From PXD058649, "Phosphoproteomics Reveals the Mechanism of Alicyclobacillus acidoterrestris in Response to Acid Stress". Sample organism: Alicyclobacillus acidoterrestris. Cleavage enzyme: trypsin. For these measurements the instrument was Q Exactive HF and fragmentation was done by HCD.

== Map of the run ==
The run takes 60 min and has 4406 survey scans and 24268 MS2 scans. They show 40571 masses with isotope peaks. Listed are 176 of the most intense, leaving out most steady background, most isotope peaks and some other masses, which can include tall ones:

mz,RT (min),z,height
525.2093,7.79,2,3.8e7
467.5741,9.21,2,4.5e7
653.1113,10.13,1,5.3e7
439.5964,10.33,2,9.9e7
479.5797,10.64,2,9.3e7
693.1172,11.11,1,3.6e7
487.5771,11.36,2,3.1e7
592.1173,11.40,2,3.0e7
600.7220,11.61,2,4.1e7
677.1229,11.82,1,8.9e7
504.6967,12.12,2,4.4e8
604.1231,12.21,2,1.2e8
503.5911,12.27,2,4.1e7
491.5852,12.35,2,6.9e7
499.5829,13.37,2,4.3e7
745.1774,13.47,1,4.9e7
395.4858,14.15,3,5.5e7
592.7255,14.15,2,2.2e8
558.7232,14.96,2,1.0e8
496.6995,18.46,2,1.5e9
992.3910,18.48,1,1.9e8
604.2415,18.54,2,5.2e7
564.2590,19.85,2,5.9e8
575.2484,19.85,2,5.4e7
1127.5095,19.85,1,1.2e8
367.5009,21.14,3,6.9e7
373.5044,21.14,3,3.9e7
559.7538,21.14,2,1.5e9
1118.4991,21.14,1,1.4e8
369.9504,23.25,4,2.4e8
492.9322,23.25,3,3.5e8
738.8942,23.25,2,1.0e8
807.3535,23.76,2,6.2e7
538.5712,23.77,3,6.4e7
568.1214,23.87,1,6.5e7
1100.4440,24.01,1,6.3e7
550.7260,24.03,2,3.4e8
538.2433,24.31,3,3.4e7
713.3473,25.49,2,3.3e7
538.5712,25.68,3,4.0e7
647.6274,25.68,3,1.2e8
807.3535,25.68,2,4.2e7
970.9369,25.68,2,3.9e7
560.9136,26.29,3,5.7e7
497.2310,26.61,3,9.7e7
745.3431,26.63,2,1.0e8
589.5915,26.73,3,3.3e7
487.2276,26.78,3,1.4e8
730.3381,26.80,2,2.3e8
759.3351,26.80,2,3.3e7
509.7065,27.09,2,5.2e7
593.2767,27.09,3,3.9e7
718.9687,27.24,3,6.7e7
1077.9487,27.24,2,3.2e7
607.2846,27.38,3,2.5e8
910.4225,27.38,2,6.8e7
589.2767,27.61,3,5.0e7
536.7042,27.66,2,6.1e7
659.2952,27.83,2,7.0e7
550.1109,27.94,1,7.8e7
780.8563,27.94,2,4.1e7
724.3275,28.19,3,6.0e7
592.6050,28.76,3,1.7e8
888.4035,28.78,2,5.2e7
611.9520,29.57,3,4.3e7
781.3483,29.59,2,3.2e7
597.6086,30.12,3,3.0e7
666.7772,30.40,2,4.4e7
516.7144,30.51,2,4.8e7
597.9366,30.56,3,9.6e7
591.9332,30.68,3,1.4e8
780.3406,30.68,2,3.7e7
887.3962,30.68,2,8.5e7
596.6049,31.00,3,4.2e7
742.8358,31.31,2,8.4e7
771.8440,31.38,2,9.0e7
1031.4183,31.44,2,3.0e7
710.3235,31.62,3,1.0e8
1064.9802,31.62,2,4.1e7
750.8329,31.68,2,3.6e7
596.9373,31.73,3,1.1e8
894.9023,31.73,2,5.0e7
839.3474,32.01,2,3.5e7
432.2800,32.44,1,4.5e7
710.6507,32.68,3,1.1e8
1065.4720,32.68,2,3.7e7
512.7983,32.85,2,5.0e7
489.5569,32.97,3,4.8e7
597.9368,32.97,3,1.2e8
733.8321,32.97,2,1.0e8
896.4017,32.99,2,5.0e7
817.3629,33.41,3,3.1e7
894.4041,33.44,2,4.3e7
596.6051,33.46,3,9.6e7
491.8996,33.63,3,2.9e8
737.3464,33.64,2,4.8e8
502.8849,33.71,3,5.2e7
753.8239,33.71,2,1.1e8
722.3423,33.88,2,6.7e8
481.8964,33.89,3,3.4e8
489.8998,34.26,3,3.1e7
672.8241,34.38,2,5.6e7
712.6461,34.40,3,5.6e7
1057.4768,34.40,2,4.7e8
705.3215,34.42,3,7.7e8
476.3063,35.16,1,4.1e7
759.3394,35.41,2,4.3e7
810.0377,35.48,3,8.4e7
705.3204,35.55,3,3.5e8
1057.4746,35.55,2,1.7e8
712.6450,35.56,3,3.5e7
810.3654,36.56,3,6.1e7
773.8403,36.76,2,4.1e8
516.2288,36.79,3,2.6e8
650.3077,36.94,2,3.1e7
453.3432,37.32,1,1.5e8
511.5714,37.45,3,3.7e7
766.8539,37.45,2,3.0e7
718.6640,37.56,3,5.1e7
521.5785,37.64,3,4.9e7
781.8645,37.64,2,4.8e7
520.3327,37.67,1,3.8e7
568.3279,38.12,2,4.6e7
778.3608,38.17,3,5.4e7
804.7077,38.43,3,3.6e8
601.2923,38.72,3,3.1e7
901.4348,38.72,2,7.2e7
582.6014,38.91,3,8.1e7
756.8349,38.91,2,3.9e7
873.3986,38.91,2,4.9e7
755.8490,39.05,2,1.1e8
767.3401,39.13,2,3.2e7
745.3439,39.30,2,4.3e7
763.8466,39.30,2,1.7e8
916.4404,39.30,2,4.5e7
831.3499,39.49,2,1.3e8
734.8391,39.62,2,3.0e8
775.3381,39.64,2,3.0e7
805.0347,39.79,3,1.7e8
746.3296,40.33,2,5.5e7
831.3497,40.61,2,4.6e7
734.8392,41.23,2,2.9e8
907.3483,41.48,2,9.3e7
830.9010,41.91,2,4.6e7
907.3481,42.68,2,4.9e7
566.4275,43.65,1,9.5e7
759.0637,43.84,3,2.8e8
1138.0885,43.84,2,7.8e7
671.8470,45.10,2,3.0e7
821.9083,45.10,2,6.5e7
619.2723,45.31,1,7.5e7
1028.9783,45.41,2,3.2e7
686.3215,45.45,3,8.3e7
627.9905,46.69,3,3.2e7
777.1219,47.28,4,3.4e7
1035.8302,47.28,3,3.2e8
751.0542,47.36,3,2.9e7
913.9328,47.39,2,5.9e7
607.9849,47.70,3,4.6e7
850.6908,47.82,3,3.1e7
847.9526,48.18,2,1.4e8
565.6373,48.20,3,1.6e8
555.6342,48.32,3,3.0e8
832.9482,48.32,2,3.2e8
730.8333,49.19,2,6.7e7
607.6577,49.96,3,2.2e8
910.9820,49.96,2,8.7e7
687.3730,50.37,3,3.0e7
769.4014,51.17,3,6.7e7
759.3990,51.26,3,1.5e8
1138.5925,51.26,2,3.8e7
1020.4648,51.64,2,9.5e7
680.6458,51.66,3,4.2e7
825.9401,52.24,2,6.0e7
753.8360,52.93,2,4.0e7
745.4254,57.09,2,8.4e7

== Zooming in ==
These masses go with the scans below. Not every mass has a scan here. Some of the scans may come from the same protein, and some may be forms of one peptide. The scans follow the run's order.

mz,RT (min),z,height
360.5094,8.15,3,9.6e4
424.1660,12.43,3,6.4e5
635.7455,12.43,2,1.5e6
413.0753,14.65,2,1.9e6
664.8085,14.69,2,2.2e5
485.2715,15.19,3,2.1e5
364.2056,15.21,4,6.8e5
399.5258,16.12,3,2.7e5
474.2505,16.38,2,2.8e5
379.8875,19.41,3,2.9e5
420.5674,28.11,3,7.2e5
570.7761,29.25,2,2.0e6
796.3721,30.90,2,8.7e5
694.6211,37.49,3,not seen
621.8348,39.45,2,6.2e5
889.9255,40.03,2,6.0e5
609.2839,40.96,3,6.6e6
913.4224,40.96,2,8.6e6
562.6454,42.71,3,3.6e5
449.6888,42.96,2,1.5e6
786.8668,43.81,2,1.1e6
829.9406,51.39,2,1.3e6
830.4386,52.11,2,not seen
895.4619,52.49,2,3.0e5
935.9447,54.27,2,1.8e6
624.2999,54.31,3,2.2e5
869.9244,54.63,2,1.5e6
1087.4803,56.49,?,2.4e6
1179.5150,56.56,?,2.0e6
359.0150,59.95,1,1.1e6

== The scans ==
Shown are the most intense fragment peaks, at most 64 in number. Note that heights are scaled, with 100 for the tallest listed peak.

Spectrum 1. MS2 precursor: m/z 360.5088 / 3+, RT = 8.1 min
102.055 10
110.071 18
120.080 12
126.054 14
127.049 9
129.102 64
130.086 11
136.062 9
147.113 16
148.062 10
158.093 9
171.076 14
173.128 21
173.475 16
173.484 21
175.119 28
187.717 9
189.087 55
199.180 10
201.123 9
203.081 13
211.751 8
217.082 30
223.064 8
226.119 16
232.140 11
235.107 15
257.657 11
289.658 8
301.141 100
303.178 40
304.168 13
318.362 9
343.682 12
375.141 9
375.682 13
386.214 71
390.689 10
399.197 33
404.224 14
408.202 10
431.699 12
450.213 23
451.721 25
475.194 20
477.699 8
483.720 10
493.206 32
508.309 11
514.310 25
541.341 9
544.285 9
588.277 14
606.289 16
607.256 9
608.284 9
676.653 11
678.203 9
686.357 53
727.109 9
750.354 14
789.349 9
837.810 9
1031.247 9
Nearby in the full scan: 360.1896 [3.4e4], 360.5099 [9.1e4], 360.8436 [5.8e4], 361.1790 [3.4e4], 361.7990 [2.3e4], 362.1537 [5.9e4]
Assigned peaks:
* 175.119 = y1 +R
* 232.140 = y2 +G
* 303.178 = y3 +A
* 450.213 = y4 +M[Oxidation]
* 289.658 = y5²⁺ +K
* 750.354 = y7 +GD
* 375.682 = y7²⁺
* 483.720 = y9²⁺ +SE
* 201.123 = b2 +IS
* 158.093 = y1-NH3
* 386.214 = y4-CH4SO
* 514.310 = y5-CH4SO
* 257.657 = y5-CH4SO²⁺
* 686.357 = y7-CH4SO
* 343.682 = y7-CH4SO²⁺
* 451.721 = y9-CH4SO²⁺
* 173.128 = a2
* 102.055 = imm. E
Peptide candidates:
1. ISEGDKM[Oxidation]AGR	0.99

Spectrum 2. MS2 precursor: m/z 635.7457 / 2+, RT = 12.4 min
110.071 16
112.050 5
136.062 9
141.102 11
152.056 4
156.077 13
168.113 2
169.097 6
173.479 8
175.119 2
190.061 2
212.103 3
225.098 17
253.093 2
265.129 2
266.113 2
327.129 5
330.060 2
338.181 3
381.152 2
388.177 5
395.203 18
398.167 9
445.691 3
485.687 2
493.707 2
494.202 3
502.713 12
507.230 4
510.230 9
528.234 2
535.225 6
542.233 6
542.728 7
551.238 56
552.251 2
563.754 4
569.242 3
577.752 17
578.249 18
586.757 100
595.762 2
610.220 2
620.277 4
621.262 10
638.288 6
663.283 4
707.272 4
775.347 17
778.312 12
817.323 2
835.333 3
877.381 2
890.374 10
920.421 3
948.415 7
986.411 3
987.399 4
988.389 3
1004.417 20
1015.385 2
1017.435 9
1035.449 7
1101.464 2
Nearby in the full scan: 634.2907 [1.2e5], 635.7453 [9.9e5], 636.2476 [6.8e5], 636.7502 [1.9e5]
Assigned peaks:
* 156.077 = y1 +H
* 169.097 = b2 +AP
* 398.167 = b4 +ND
* 535.225 = b5 +H
* 663.283 = b6 +Q
* 778.312 = b7 +D
* 835.333 = b8 +G
* 948.415 = b9 +L
* 225.098 = y2-H3PO4
* 338.181 = y3-H3PO4
* 395.203 = y4-H3PO4
* 510.230 = y5-H3PO4
* 638.288 = y6-H3PO4
* 775.347 = y7-H3PO4
* 388.177 = y7-H3PO4²⁺
* 890.374 = y8-H3PO4
* 445.691 = y8-H3PO4²⁺
* 1004.417 = y9-H3PO4
* 502.713 = y9-H3PO4²⁺
* 1101.464 = y10-H3PO4
* 551.238 = y10-H3PO4²⁺
* 265.129 = b3-H2O
* 266.113 = b3-NH3
* 817.323 = b8-H2O
* 1017.435 = b10-H3PO4
* 141.102 = a2
* 507.230 = a5
* 920.421 = a9
* 586.757 = prec-H3PO4²⁺
* 212.103 = internal PN
* 253.093 = internal DH
* 327.129 = internal PND
* 381.152 = internal DHQ
* 707.272 = internal PNDHQD
* 110.071 = imm. H
Peptide candidates:
1. APNDHQDGLS[Phospho]H	0.99

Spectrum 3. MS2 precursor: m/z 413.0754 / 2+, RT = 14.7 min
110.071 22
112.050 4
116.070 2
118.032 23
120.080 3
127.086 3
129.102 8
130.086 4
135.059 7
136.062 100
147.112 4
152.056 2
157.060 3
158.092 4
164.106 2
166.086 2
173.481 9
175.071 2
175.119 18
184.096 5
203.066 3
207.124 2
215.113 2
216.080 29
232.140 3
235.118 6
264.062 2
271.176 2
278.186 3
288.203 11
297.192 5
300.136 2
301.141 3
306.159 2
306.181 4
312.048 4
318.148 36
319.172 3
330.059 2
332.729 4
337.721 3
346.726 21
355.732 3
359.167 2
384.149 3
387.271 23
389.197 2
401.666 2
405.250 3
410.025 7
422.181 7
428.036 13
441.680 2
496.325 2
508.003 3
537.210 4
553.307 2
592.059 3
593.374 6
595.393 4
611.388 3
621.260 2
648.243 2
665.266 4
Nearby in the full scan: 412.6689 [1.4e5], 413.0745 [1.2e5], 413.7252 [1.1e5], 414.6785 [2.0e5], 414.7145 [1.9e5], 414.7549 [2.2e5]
Assigned peaks: none
Peptide candidates: unknown

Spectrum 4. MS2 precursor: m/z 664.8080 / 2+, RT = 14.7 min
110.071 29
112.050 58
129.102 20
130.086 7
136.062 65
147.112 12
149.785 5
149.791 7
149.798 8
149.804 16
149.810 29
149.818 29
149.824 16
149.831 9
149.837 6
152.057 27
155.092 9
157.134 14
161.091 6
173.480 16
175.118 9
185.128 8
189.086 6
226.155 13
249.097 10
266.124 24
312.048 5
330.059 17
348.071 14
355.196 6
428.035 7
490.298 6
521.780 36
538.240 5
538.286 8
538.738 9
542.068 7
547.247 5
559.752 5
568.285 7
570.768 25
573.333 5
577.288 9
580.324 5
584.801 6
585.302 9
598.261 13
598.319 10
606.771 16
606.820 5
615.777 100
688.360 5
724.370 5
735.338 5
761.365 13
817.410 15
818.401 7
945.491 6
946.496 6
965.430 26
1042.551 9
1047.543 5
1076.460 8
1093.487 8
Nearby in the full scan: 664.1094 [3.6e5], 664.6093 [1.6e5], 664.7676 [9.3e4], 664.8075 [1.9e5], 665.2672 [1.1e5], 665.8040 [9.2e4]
Assigned peaks:
* 175.118 = y1 +R
* 490.298 = y4 +ITT
* 570.768 = y9²⁺
* 189.086 = b2 +TS
* 573.333 = y5-H3PO4
* 688.360 = y6-H3PO4
* 817.410 = y7-H3PO4
* 945.491 = y8-H3PO4
* 1042.551 = y9-H3PO4
* 521.780 = y9-H3PO4²⁺
* 161.091 = a2
* 946.496 = y8-H3PO4 13C
Peptide candidates:
1. TSPKEDT[Phospho]ITTR	0.80
2. TSPKEDTIT[Phospho]TR	0.05
Positional isomers that this scan does not fully resolve.

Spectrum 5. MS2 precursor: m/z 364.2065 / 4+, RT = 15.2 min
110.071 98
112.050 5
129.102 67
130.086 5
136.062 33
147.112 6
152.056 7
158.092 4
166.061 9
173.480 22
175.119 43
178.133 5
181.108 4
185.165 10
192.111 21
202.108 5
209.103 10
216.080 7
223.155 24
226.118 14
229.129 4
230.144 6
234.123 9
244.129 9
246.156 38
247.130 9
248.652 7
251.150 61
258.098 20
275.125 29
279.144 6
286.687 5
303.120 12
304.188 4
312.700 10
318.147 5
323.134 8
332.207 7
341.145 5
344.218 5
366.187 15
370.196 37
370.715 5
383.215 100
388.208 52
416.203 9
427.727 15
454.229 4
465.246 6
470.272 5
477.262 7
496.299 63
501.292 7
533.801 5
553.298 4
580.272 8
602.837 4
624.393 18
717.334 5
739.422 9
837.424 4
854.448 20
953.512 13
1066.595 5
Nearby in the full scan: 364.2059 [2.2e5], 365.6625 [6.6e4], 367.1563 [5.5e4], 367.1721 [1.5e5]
Assigned peaks:
* 175.119 = y1 +R
* 246.156 = y2 +A
* 383.215 = y3 +H
* 192.111 = y3²⁺
* 496.299 = y4 +I
* 248.652 = y4²⁺
* 624.393 = y5 +K
* 312.700 = y5²⁺
* 739.422 = y6 +D
* 854.448 = y7 +D
* 427.727 = y7²⁺
* 953.512 = y8 +V
* 477.262 = y8²⁺
* 1066.595 = y9 +L
* 533.801 = y9²⁺
* 251.150 = b2 +LH
* 388.208 = b3 +H
* 501.292 = b4 +L
* 158.092 = y1-NH3
* 229.129 = y2-NH3
* 366.187 = y3-NH3
* 304.188 = y5-NH3²⁺
* 837.424 = y7-NH3
* 370.196 = b3-H2O
* 223.155 = a2
* 181.108 = internal HA-CO
* 209.103 = internal HA
* 244.129 = internal DK
* 247.130 = internal HH-CO
* 275.125 = internal HH
* 465.246 = internal HLVD
* 110.071 = imm. H
Peptide candidates:
1. LHHLVDDKIHAR	0.99

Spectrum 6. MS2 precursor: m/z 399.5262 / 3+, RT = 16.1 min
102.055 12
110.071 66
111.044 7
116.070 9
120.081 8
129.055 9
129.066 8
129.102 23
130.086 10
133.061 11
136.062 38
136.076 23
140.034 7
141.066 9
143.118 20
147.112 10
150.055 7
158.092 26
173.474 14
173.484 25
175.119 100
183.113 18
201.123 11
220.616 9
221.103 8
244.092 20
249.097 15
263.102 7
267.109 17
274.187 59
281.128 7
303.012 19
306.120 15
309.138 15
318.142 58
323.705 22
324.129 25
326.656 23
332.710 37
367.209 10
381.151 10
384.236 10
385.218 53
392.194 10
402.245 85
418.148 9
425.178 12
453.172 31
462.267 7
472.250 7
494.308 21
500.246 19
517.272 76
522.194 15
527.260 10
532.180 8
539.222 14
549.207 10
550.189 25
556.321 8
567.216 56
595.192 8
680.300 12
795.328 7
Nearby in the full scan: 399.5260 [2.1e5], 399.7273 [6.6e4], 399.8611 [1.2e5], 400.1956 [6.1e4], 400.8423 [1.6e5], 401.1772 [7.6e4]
Assigned peaks:
* 175.119 = y1 +R
* 274.187 = y2 +V
* 402.245 = y3 +Q
* 517.272 = y4 +D
* 324.129 = b3 +GEH
* 453.172 = b4 +E
* 567.216 = b5 +N
* 680.300 = b6 +L
* 795.328 = b7 +D
* 158.092 = y1-NH3
* 384.236 = y3-H2O
* 385.218 = y3-NH3
* 500.246 = y4-NH3
* 306.120 = b3-H2O
* 549.207 = b5-H2O
* 550.189 = b5-NH3
* 425.178 = a4
* 539.222 = a5
* 244.092 = internal EN
* 249.097 = internal EH-H2O
* 267.109 = internal EH
* 381.151 = internal HEN
* 102.055 = imm. E
* 110.071 = imm. H
Peptide candidates:
1. GEHENLDQVR	0.98

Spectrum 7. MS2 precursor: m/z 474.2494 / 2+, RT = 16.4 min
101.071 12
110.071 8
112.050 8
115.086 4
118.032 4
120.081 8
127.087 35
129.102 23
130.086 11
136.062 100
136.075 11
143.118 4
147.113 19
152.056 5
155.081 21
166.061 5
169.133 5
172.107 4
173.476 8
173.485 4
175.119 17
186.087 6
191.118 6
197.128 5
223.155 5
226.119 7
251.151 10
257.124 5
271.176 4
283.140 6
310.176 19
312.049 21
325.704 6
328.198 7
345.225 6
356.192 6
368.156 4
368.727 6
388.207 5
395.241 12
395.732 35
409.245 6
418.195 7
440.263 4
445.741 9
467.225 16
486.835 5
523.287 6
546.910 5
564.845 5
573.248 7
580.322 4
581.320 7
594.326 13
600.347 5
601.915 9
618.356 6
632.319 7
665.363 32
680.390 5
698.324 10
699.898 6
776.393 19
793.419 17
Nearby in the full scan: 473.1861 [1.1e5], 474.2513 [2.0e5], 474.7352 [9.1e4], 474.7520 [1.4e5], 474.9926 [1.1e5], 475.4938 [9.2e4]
Assigned peaks:
* 147.113 = y1 +K
* 310.176 = y2 +Y
* 409.245 = y3 +V
* 523.287 = y4 +N
* 594.326 = y5 +A
* 665.363 = y6 +A
* 793.419 = y7 +Q
* 445.741 = y8²⁺ +P
* 155.081 = b2 +GP
* 283.140 = b3 +Q
* 129.102 = y1-H2O
* 130.086 = y1-NH3
* 776.393 = y7-NH3
* 127.087 = a2
* 257.124 = internal AAN
* 356.192 = internal AANV
* 101.071 = imm. Q
* 136.075 = imm. Y
Peptide candidates:
1. GPQAANVYK	0.99

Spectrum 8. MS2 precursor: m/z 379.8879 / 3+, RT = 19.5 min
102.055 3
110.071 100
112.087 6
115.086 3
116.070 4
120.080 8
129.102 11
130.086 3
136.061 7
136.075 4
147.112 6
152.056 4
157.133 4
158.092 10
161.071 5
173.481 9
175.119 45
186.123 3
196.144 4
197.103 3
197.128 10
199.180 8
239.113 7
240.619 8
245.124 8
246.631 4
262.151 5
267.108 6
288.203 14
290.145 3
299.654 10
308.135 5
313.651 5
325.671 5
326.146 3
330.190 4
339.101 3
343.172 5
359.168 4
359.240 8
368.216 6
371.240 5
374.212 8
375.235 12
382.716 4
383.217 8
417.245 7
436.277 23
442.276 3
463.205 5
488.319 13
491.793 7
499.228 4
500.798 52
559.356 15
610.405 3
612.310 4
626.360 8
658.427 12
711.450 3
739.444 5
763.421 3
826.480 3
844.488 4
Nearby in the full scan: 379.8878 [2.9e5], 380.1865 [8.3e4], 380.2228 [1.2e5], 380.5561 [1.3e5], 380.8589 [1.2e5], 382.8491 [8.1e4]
Assigned peaks:
* 175.119 = y1 +R
* 262.151 = y2 +S
* 375.235 = y3 +L
* 488.319 = y4 +L
* 559.356 = y5 +A
* 658.427 = y6 +V
* 436.277 = y8²⁺ +GR
* 500.798 = y9²⁺ +E
* 267.108 = b2 +HE
* 240.619 = b4²⁺ +GR
* 325.671 = b6²⁺ +VA
* 763.421 = b7 +L
* 158.092 = y1-NH3
* 245.124 = y2-NH3
* 491.793 = y9-H2O²⁺
* 463.205 = b4-NH3
* 239.113 = a2
* 374.212 = prec-NH3³⁺
* 343.172 = internal EGR
* 102.055 = imm. E
* 110.071 = imm. H
* 112.087 = imm. R-NH3
Peptide candidates:
1. HEGRVALLSR	0.99

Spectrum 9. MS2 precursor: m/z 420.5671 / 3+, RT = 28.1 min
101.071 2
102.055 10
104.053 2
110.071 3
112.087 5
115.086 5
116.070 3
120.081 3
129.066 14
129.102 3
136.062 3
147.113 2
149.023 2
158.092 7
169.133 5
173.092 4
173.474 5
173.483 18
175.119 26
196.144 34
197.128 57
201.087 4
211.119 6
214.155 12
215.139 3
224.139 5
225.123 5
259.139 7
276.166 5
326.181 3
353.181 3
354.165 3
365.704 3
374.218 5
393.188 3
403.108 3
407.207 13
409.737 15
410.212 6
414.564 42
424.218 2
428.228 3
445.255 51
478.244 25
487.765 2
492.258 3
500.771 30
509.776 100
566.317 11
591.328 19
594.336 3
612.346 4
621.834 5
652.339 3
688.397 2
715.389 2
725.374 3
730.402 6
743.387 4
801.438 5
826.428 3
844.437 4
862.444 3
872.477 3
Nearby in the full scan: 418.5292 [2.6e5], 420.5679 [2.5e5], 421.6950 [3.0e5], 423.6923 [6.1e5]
Assigned peaks:
* 175.119 = y1 +R
* 276.166 = y2 +T
* 407.207 = y3 +M
* 478.244 = y4 +A
* 591.328 = y5 +I
* 374.218 = y6²⁺ +R
* 409.737 = y7²⁺ +A
* 445.255 = y8²⁺ +A
* 509.776 = y9²⁺ +E
* 566.317 = y10²⁺ +I
* 158.092 = y1-NH3
* 259.139 = y2-NH3
* 730.402 = y6-NH3
* 365.704 = y6-NH3²⁺
* 801.438 = y7-NH3
* 872.477 = y8-NH3
* 500.771 = y9-H2O²⁺
* 224.139 = b2-H2O
* 225.123 = b2-NH3
* 353.181 = b3-H2O
* 354.165 = b3-NH3
* 424.218 = b4-H2O
* 652.339 = b6-NH3
* 326.181 = b6-H2O²⁺
* 101.071 = a1
* 214.155 = a2
* 414.564 = prec-H2O³⁺
* 173.092 = internal EA-CO
* 201.087 = internal EA
* 428.228 = internal EAAR
* 102.055 = imm. E
* 104.053 = imm. M
* 112.087 = imm. R-NH3
Peptide candidates:
1. QIEAARIAMTR	0.99

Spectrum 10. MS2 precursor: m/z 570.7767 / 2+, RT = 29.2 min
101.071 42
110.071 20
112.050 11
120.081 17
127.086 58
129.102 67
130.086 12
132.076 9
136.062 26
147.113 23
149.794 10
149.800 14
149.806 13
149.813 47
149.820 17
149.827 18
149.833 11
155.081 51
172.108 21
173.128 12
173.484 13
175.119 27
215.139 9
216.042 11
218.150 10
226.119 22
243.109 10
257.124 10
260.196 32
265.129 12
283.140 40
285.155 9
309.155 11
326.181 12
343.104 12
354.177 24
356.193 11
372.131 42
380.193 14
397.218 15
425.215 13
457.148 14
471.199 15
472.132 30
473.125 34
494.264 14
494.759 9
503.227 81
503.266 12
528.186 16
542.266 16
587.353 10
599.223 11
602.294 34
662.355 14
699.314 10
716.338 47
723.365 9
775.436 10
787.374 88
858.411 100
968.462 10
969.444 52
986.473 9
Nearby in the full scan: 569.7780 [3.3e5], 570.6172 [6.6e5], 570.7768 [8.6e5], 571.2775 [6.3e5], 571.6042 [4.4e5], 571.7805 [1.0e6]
Against scan 7, this peptide measures about 193.05 Da heavier. Shared peaks include scan 7's b2 and b3. Moved by the same mass: scan 7's y2 to 503.227 (y3 here), y3 to 602.294 (y4 here), y4 to 716.338 (y5 here), y5 to 787.374 (y6 here), y6 to 858.411 (y7 here).
Assigned peaks:
* 260.196 = y2 +KL
* 503.227 = y3 +Y[Phospho]
* 602.294 = y4 +V
* 716.338 = y5 +N
* 787.374 = y6 +A
* 858.411 = y7 +A
* 986.473 = y8 +Q
* 542.266 = y9²⁺ +P
* 155.081 = b2 +GP
* 283.140 = b3 +Q
* 354.177 = b4 +A
* 425.215 = b5 +A
* 699.314 = y5-NH3
* 969.444 = y8-NH3
* 265.129 = b3-H2O
* 127.086 = a2
* 326.181 = a4
* 397.218 = a5
* 226.119 = internal PQ
* 257.124 = internal AAN
* 285.155 = internal ANV
* 343.104 = internal VY[Phospho]
* 356.193 = internal AANV
* 372.131 = internal Y[Phospho]K
* 457.148 = internal NVY[Phospho]
* 471.199 = internal VY[Phospho]K
* 528.186 = internal ANVY[Phospho]
* 101.071 = imm. Q
* 216.042 = imm. Y(ph)
Peptide candidates:
1. GPQAANVY[Phospho]KL	0.99

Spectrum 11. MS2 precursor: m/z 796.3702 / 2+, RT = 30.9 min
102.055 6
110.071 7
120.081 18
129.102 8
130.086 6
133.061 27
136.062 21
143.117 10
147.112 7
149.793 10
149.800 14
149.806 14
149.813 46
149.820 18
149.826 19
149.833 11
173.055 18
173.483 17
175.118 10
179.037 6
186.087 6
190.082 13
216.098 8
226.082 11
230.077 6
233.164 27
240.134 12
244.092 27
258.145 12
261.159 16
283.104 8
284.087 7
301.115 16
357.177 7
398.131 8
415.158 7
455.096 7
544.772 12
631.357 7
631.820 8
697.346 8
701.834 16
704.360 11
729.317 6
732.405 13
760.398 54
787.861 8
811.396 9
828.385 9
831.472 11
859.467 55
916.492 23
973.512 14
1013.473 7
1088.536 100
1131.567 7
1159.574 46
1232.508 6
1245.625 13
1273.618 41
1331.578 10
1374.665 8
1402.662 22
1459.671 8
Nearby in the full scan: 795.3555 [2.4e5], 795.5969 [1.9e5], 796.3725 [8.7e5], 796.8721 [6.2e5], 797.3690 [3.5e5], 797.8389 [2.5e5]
Assigned peaks:
* 133.061 = y1 +N
* 190.082 = y2 +G
* 1232.508 = y12
* 1331.578 = y13 +V
* 261.159 = b2 +FI
* 631.357 = b5 +VRD
* 760.398 = b6 +E
* 859.467 = b7 +V
* 916.492 = b8 +G
* 973.512 = b9 +G
* 1088.536 = b10 +D
* 544.772 = b10²⁺
* 1159.574 = b11 +A
* 1273.618 = b12 +N
* 1402.662 = b13 +E
* 701.834 = b13²⁺
* 1459.671 = b14 +G
* 173.055 = y2-NH3
* 301.115 = y3-H2O
* 415.158 = y4-H2O
* 233.164 = a2
* 732.405 = a6
* 831.472 = a7
* 1245.625 = a12
* 1374.665 = a13
* 787.861 = prec-NH3²⁺
* 186.087 = internal AN
* 216.098 = internal NE-CO
* 226.082 = internal NE-H2O
* 230.077 = internal GGD
* 244.092 = internal NE
* 102.055 = imm. E
* 120.081 = imm. F
Peptide candidates:
1. FIVRDEVGGDANEGN	0.99

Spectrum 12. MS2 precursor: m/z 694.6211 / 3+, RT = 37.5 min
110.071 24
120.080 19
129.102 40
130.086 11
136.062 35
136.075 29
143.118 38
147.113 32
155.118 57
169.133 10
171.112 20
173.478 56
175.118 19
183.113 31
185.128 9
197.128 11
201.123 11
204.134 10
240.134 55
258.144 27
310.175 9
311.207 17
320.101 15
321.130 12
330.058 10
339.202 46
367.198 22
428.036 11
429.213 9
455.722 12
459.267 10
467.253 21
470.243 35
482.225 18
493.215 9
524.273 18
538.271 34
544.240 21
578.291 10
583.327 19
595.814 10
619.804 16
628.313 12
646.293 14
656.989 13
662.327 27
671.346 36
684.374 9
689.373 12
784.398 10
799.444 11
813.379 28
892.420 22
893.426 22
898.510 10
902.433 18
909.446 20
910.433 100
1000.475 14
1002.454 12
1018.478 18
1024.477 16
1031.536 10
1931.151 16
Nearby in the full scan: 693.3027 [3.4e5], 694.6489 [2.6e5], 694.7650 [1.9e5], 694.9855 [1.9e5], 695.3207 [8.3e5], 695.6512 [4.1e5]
Assigned peaks: none
Peptide candidates: no confident match

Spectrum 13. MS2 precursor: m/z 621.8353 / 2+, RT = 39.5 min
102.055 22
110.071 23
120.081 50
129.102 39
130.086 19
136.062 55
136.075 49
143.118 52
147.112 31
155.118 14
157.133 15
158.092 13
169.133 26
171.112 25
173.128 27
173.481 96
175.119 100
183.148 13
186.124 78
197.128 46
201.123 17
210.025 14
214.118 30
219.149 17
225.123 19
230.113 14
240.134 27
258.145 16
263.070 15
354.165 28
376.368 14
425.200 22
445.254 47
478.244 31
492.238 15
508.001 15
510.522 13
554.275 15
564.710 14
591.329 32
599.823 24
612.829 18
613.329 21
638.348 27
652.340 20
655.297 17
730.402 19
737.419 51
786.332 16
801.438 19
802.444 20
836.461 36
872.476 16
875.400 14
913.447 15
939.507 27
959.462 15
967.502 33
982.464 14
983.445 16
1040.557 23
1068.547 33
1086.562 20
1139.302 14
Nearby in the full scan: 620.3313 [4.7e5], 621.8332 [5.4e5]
Against scan 9, this peptide measures about 17.02 Da lighter. Recurring here: scan 9's y1, y4, y5 and y8²⁺.
Assigned peaks:
* 175.119 = y1 +R
* 478.244 = y4 +AMT
* 591.329 = y5 +I
* 445.254 = y8²⁺ +AAR
* 225.123 = b2 +[Gln->pyro-Glu]-QI
* 354.165 = b3 +E
* 425.200 = b4 +A
* 652.340 = b6 +AR
* 836.461 = b8 +IA
* 967.502 = b9 +M
* 1068.547 = b10 +T
* 158.092 = y1-NH3
* 730.402 = y6-NH3
* 801.438 = y7-NH3
* 872.476 = y8-NH3
* 197.128 = a2
* 939.507 = a9
* 1040.557 = a10
* 612.829 = prec-H2O²⁺
* 102.055 = imm. E
* 613.329 = prec-H2O²⁺ 13C
Peptide candidates:
1. [Gln->pyro-Glu]-QIEAARIAMTR	0.99

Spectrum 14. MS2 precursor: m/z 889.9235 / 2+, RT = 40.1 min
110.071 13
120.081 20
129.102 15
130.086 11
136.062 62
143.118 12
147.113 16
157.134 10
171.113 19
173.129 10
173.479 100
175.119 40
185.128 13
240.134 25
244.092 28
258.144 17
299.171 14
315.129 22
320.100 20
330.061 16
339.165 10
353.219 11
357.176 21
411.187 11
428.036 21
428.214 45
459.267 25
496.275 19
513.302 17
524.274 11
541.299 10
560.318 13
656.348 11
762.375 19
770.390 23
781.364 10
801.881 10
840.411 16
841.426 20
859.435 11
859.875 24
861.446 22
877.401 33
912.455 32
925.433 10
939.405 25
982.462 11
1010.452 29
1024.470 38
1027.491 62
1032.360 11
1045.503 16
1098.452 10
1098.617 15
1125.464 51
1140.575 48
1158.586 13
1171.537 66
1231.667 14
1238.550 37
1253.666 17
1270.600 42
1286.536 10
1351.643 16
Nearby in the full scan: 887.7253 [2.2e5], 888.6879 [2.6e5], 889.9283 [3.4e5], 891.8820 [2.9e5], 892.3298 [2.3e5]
Assigned peaks:
* 175.119 = y1 +R
* 459.267 = y5
* 939.405 = y9
* 1125.464 = y11 +DA
* 1238.550 = y12 +L
* 1351.643 = y13 +L
* 185.128 = b2 +LA
* 299.171 = b3 +N
* 428.214 = b4 +E
* 541.299 = b5 +L
* 656.348 = y7-H3PO4
* 770.390 = y8-H3PO4
* 841.426 = y9-H3PO4
* 1027.491 = y11-H3PO4
* 1140.575 = y12-H3PO4
* 1253.666 = y13-H3PO4
* 411.187 = b4-NH3
* 524.274 = b5-NH3
* 157.134 = a2
* 513.302 = a5
* 315.129 = internal ANE
* 339.165 = internal NEL-H2O
* 357.176 = internal NEL
Peptide candidates:
1. LANELLDAANNT[Phospho]GGAVR	0.99

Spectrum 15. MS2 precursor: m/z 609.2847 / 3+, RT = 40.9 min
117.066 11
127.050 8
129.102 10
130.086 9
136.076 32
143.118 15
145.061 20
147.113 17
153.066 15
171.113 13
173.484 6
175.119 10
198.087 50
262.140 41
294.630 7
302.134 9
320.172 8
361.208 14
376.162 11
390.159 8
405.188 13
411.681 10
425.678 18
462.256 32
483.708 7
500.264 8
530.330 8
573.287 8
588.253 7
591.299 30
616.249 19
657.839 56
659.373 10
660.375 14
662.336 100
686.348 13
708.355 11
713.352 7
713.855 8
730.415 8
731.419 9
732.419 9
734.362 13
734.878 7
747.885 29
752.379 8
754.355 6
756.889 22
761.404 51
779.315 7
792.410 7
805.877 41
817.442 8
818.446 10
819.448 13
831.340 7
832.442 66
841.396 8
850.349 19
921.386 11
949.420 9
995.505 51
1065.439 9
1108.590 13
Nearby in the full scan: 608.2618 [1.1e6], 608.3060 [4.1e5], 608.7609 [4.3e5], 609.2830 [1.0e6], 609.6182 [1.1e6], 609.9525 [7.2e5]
Assigned peaks:
* 147.113 = y1 +K
* 262.140 = y2 +D
* 361.208 = y3 +V
* 462.256 = y4 +T
* 591.299 = y5 +E
* 662.336 = y6 +A
* 761.404 = y7 +V
* 832.442 = y8 +A
* 995.505 = y9 +Y
* 1108.590 = y10 +L
* 805.877 = y14²⁺
* 841.396 = y15²⁺ +A
* 145.061 = b2 +GS
* 831.340 = b8
* 1065.439 = b10 +YA
* 129.102 = y1-H2O
* 130.086 = y1-NH3
* 573.287 = y5-H2O
* 657.839 = y12-H3PO4²⁺
* 708.355 = y13-H3PO4²⁺
* 756.889 = y14-H3PO4²⁺
* 792.410 = y15-H3PO4²⁺
* 127.050 = b2-H2O
* 198.087 = b3-H2O
* 117.066 = a2
* 143.118 = internal AV-CO
* 171.113 = internal AV
* 302.134 = internal AET
* 616.249 = internal PTS[Phospho]HL
* 779.315 = internal PTS[Phospho]HLY
* 136.076 = imm. Y
Peptide candidates:
1. GSAPTS[Phospho]HLYAVAETVDK	0.95
2. GSAPT[Phospho]SHLYAVAETVDK	0.05
Positional isomers that this scan does not fully resolve.

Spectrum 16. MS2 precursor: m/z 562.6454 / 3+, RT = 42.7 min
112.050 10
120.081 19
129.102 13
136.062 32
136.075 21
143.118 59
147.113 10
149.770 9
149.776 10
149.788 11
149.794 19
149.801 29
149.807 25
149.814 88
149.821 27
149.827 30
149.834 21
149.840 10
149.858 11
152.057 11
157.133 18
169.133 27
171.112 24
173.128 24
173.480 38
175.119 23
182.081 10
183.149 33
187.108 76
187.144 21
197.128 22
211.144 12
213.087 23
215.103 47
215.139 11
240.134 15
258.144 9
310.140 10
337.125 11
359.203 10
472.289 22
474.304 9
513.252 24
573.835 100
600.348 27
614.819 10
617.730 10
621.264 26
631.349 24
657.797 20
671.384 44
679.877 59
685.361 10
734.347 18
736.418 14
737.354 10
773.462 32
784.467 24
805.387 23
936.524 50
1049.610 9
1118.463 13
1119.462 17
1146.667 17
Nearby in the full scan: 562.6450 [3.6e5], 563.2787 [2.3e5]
Assigned peaks:
* 175.119 = y1 +R
* 474.304 = y4 +LVS
* 773.462 = y7 +GNK
* 936.524 = y8 +Y
* 1049.610 = y9 +I
* 1146.667 = y10 +P
* 573.835 = y10²⁺
* 631.349 = y11²⁺ +D
* 679.877 = y12²⁺ +P
* 736.418 = y13²⁺ +L
* 215.103 = b2 +DV
* 187.108 = a2
* 310.140 = internal PDP
* 136.075 = imm. Y
Peptide candidates:
1. DVLPDPIYGNKLVSR	0.99

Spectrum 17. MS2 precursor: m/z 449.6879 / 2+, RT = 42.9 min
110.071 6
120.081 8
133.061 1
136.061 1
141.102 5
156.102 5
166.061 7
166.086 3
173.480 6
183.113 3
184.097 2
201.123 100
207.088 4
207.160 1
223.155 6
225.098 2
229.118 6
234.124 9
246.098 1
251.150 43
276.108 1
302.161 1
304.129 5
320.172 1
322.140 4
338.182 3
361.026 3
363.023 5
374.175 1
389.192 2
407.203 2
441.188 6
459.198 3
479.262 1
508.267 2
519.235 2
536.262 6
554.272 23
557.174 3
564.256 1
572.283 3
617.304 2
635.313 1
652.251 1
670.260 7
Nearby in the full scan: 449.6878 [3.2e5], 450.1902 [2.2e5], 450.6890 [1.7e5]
Assigned peaks:
* 166.086 = y1 +F
* 557.174 = y4 +HSS[Phospho]
* 670.260 = y5 +L
* 229.118 = b2 +DI
* 479.262 = b4 +LH
* 322.140 = y3-H3PO4
* 459.198 = y4-H3PO4
* 572.283 = y5-H3PO4
* 652.251 = y5-H2O
* 635.313 = b6-H3PO4
* 201.123 = a2
* 207.088 = internal HS-H2O
* 223.155 = internal LH-CO
* 225.098 = internal HS
* 251.150 = internal LH
* 320.172 = internal LHS-H2O
* 338.182 = internal LHS
* 110.071 = imm. H
* 120.081 = imm. F
Peptide candidates:
1. DILHSS[Phospho]F	0.45
2. DILHS[Phospho]SF	0.30
Positional isomers that this scan does not fully resolve.

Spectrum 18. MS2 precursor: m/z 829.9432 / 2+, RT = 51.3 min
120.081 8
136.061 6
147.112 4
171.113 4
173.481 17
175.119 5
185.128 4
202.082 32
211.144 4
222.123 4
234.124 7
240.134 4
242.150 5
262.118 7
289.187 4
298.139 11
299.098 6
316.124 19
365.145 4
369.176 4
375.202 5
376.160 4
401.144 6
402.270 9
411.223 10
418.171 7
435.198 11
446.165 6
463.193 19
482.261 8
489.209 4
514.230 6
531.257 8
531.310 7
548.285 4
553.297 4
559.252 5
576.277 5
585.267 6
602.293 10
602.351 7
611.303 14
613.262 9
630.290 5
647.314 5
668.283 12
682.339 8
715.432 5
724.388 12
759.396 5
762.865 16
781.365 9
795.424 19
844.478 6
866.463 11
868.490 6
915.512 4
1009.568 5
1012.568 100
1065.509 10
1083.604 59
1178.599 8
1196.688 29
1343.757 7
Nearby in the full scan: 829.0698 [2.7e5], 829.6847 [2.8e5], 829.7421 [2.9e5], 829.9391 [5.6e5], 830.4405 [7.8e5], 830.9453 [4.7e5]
Assigned peaks:
* 147.112 = y1 +K
* 289.187 = y3 +AA
* 402.270 = y4 +L
* 531.310 = y5 +E
* 602.351 = y6 +A
* 715.432 = y7 +I
* 844.478 = y8 +E
* 915.512 = y9 +A
* 1012.568 = y10 +P
* 1083.604 = y11 +A
* 1196.688 = y12 +L
* 1343.757 = y13 +F
* 202.082 = b2 +SN
* 316.124 = b3 +N
* 463.193 = b4 +F
* 576.277 = b5 +L
* 647.314 = b6 +A
* 299.098 = b3-NH3
* 446.165 = b4-NH3
* 559.252 = b5-NH3
* 630.290 = b6-NH3
* 435.198 = a4
* 548.285 = a5
* 185.128 = internal LA
* 234.124 = internal NF-CO
* 240.134 = internal APA
* 262.118 = internal NF
* 298.139 = internal PAE
* 369.176 = internal APAE
* 375.202 = internal NFL
* 376.160 = internal NNF
* 411.223 = internal PAEI
* 482.261 = internal PAEIA
* 611.303 = internal PAEIAE
* 120.081 = imm. F
Peptide candidates:
1. SNNFLAPAEIAELAAK	0.99

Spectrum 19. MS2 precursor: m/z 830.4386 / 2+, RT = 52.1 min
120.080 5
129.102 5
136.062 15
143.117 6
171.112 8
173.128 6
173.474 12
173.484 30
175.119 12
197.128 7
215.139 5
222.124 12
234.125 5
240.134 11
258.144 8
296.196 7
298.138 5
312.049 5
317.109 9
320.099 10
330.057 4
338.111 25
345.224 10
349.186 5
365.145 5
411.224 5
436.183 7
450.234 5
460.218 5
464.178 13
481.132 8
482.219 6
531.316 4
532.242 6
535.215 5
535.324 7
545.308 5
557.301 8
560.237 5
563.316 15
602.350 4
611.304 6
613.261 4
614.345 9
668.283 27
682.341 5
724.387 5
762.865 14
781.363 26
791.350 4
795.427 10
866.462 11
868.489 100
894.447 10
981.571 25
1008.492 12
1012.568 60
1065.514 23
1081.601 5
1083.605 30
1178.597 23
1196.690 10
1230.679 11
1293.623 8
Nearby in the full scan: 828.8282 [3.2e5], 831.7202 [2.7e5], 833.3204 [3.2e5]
Compared with scan 18, the neutral mass is about 0.99 Da heavier. The peaks in common include that scan's y5, y6, y10, y11 and y12. Moved by the same mass: scan 18's b3 to 317.109, b4 to 464.178.
Assigned peaks:
* 531.316 = y5
* 602.350 = y6 +A
* 1012.568 = y10
* 1083.605 = y11 +A
* 1196.690 = y12 +L
* 317.109 = b3 +SN[Deamidated]N
* 464.178 = b4 +F
* 129.102 = y1-H2O
* 560.237 = b5-NH3
* 436.183 = a4
* 120.080 = imm. F
Peptide candidates:
1. SN[Deamidated]NFLAPAEIAELAAK	0.55
2. SNN[Deamidated]FLAPAEIAELAAK	0.30
Positional isomers that this scan does not fully resolve.

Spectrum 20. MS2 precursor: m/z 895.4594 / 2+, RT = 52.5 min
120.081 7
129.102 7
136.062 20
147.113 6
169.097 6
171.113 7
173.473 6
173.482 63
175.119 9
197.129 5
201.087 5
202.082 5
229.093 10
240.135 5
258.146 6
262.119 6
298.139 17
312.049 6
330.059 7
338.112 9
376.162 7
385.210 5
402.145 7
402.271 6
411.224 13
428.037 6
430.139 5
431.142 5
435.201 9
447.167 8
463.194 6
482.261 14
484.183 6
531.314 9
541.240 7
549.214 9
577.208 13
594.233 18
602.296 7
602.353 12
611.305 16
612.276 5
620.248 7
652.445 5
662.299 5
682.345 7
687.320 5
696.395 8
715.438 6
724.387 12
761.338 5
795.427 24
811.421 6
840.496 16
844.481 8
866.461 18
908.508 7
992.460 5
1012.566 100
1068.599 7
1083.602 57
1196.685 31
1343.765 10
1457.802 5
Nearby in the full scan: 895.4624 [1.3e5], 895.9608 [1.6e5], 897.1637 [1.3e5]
Against scan 18, the neutral mass is about 131.03 Da heavier. The peaks in common include that scan's y5, y6, y7, y8, y10, y11, y12 and y13. Shifted by that mass: that scan's b3 to 447.167 (b4 here), b4 to 594.233 (b5 here).
Assigned peaks:
* 147.113 = y1 +K
* 402.271 = y4 +LAA
* 531.314 = y5 +E
* 602.353 = y6 +A
* 715.438 = y7 +I
* 844.481 = y8 +E
* 1012.566 = y10 +PA
* 1083.602 = y11 +A
* 1196.685 = y12 +L
* 1343.765 = y13 +F
* 1457.802 = y14 +N
* 447.167 = b4
* 594.233 = b5 +F
* 129.102 = y1-H2O
* 430.139 = b4-NH3
* 577.208 = b5-NH3
* 761.338 = b7-NH3
* 169.097 = internal AP
* 201.087 = internal AE
* 202.082 = internal SN
* 229.093 = internal NN
* 240.135 = internal APA
* 262.119 = internal NF
* 298.139 = internal PAE
* 376.162 = internal NNF
* 385.210 = internal AEIA
* 411.224 = internal PAEI
* 463.194 = internal SNNF
* 482.261 = internal PAEIA
* 611.305 = internal PAEIAE
* 120.081 = imm. F
Peptide candidates:
1. MSNNFLAPAEIAELAAK	0.99

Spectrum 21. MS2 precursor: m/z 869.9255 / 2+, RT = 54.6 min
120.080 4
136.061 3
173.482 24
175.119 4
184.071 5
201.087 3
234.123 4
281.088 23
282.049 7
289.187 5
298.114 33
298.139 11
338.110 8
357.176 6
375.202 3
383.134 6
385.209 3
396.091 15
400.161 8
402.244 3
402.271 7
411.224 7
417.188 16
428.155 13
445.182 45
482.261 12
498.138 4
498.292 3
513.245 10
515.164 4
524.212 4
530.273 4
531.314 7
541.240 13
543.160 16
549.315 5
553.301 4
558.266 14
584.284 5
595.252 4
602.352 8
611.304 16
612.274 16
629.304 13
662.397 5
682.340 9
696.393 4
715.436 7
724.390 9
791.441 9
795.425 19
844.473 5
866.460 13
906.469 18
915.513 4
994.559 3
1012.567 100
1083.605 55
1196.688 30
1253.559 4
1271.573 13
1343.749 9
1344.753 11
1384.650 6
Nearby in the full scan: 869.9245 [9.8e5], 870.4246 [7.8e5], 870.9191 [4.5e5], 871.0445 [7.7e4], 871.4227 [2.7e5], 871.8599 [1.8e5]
Relative to scan 18, this peptide measures about 79.96 Da heavier. Recurring here: that scan's y6, y7, y8, y9, y10, y11, y12 and y13. Shifted by that mass: that scan's b2 to 282.049, b3 to 396.091, b4 to 543.160.
Assigned peaks:
* 289.187 = y3 +AAK
* 402.271 = y4 +L
* 531.314 = y5 +E
* 602.352 = y6 +A
* 715.436 = y7 +I
* 844.473 = y8 +E
* 915.513 = y9 +A
* 1012.567 = y10 +P
* 1083.605 = y11 +A
* 1196.688 = y12 +L
* 1343.749 = y13 +F
* 282.049 = b2 +S[Phospho]N
* 396.091 = b3 +N
* 543.160 = b4 +F
* 994.559 = y10-H2O
* 184.071 = b2-H3PO4
* 298.114 = b3-H3PO4
* 445.182 = b4-H3PO4
* 558.266 = b5-H3PO4
* 629.304 = b6-H3PO4
* 515.164 = a4
* 201.087 = internal AE
* 298.139 = internal PAE
* 375.202 = internal NFL
* 385.209 = internal AEIA
* 411.224 = internal PAEI
* 482.261 = internal PAEIA
* 611.304 = internal PAEIAE
* 120.080 = imm. F
* 1344.753 = y13 13C
Peptide candidates:
1. S[Phospho]NNFLAPAEIAELAAK	0.99

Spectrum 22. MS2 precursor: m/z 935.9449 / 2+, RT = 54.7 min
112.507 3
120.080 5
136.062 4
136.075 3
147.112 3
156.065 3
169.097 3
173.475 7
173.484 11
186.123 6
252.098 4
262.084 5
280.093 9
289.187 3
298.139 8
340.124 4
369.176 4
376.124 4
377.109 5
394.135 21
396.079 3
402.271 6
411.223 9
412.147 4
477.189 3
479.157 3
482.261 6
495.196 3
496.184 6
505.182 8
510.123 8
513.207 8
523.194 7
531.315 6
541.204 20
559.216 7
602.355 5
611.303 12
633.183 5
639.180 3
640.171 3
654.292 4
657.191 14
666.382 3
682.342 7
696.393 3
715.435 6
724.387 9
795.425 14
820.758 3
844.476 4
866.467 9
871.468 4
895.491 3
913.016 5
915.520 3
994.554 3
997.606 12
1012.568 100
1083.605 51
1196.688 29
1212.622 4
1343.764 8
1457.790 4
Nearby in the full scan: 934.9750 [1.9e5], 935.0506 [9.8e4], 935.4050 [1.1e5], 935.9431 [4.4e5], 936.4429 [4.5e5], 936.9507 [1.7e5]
Assigned peaks:
* 147.112 = y1 +K
* 289.187 = y3 +AA
* 402.271 = y4 +L
* 531.315 = y5 +E
* 602.355 = y6 +A
* 715.435 = y7 +I
* 844.476 = y8 +E
* 915.520 = y9 +A
* 1012.568 = y10 +P
* 1083.605 = y11 +A
* 1196.688 = y12 +L
* 1343.764 = y13 +F
* 1457.790 = y14 +N
* 994.554 = y10-H2O
* 169.097 = internal AP
* 298.139 = internal PAE
* 369.176 = internal APAE
* 411.223 = internal PAEI
* 482.261 = internal PAEIA
* 611.303 = internal PAEIAE
* 120.080 = imm. F
Peptide candidates:
1. MS[Phospho]NNFLAPAEIAELAAK isolated at M+1	0.95

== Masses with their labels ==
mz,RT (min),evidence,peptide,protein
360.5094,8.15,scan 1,ISEGDKM[Oxidation]AGR,rpoB
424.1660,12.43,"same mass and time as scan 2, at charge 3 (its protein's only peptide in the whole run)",APNDHQDGLS[Phospho]H,DUF951 domain-containing protein (T0D9F9) (rests on one peptide)
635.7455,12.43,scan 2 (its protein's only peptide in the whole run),APNDHQDGLS[Phospho]H,DUF951 domain-containing protein (T0D9F9) (rests on one peptide)
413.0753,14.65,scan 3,unknown,-
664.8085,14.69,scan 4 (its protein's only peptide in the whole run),TSPKEDT[Phospho]ITTR (site uncertain),DHA2 family efflux MFS transporter permease subunit (T0BWC7) (rests on one peptide)
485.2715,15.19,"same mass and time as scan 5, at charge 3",LHHLVDDKIHAR,rpoB
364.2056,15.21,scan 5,LHHLVDDKIHAR,rpoB
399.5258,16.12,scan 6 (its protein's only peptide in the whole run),GEHENLDQVR,MarR family transcriptional regulator (T0DCJ2) (rests on one peptide)
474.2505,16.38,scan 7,GPQAANVYK,Cold-shock protein (T0C2Y3)
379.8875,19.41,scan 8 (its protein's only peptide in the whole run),HEGRVALLSR,leuD (rests on one peptide)
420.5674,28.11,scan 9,QIEAARIAMTR,rplP
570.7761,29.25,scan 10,GPQAANVY[Phospho]KL,Cold-shock protein (T0C2Y3)
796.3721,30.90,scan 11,FIVRDEVGGDANEGN,rplP
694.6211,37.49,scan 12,unknown,-
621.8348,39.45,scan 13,[Gln->pyro-Glu]-QIEAARIAMTR,rplP
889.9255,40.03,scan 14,LANELLDAANNT[Phospho]GGAVR,rpsG
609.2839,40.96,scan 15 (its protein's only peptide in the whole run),GSAPTS[Phospho]HLYAVAETVDK (site uncertain),Cell division protein ZapA (T0BNL8) (rests on one peptide)
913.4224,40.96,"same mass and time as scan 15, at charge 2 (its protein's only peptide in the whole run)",GSAPTS[Phospho]HLYAVAETVDK (site uncertain),Cell division protein ZapA (T0BNL8) (rests on one peptide)
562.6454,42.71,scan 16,DVLPDPIYGNKLVSR,rpsG
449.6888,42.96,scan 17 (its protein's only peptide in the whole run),DILHSS[Phospho]F (only a guess),"Glutamate decarboxylase (T0DCV4), if the peptide is right (rests on one peptide)"
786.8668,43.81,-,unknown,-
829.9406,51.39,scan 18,SNNFLAPAEIAELAAK,Formate/nitrite transporter family protein (T0BQB9)
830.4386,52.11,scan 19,SN[Deamidated]NFLAPAEIAELAAK (site uncertain),Formate/nitrite transporter family protein (T0BQB9)
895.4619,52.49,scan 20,MSNNFLAPAEIAELAAK,Formate/nitrite transporter family protein (T0BQB9)
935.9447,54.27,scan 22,MS[Phospho]NNFLAPAEIAELAAK isolated at M+1,Formate/nitrite transporter family protein (T0BQB9)
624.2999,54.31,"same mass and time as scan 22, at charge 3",MS[Phospho]NNFLAPAEIAELAAK isolated at M+1,Formate/nitrite transporter family protein (T0BQB9)
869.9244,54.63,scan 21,S[Phospho]NNFLAPAEIAELAAK,Formate/nitrite transporter family protein (T0BQB9)
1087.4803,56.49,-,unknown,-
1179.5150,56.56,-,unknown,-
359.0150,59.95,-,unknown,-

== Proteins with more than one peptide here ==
- Scans 1 and 5: 2 peptides of DNA-directed RNA polymerase subunit beta (rpoB, T0D2U9). These scans cover residues 917-926 and 1038-1049 of its 1176 residues.
- Scans 7 and 10: 2 peptides of Cold-shock protein (K1I37_16815, T0C2Y3). These scans cover residues 57-66 of its 66 residues.
- Scans 9, 11 and 13: 2 peptides of Large ribosomal subunit protein uL16 (rplP, T0BYL0). These scans cover residues 46-56 and 131-145 of its 145 residues.
- Scans 14 and 16: 2 peptides of Small ribosomal subunit protein uS7 (rpsG, T0BZN1). These scans cover residues 11-25 and 120-136 of its 156 residues.
- Scans 18, 19, 20, 21 and 22: 2 peptides of Formate/nitrite transporter family protein (K1I37_06410, T0BQB9). These scans cover residues 1-17 of its 277 residues.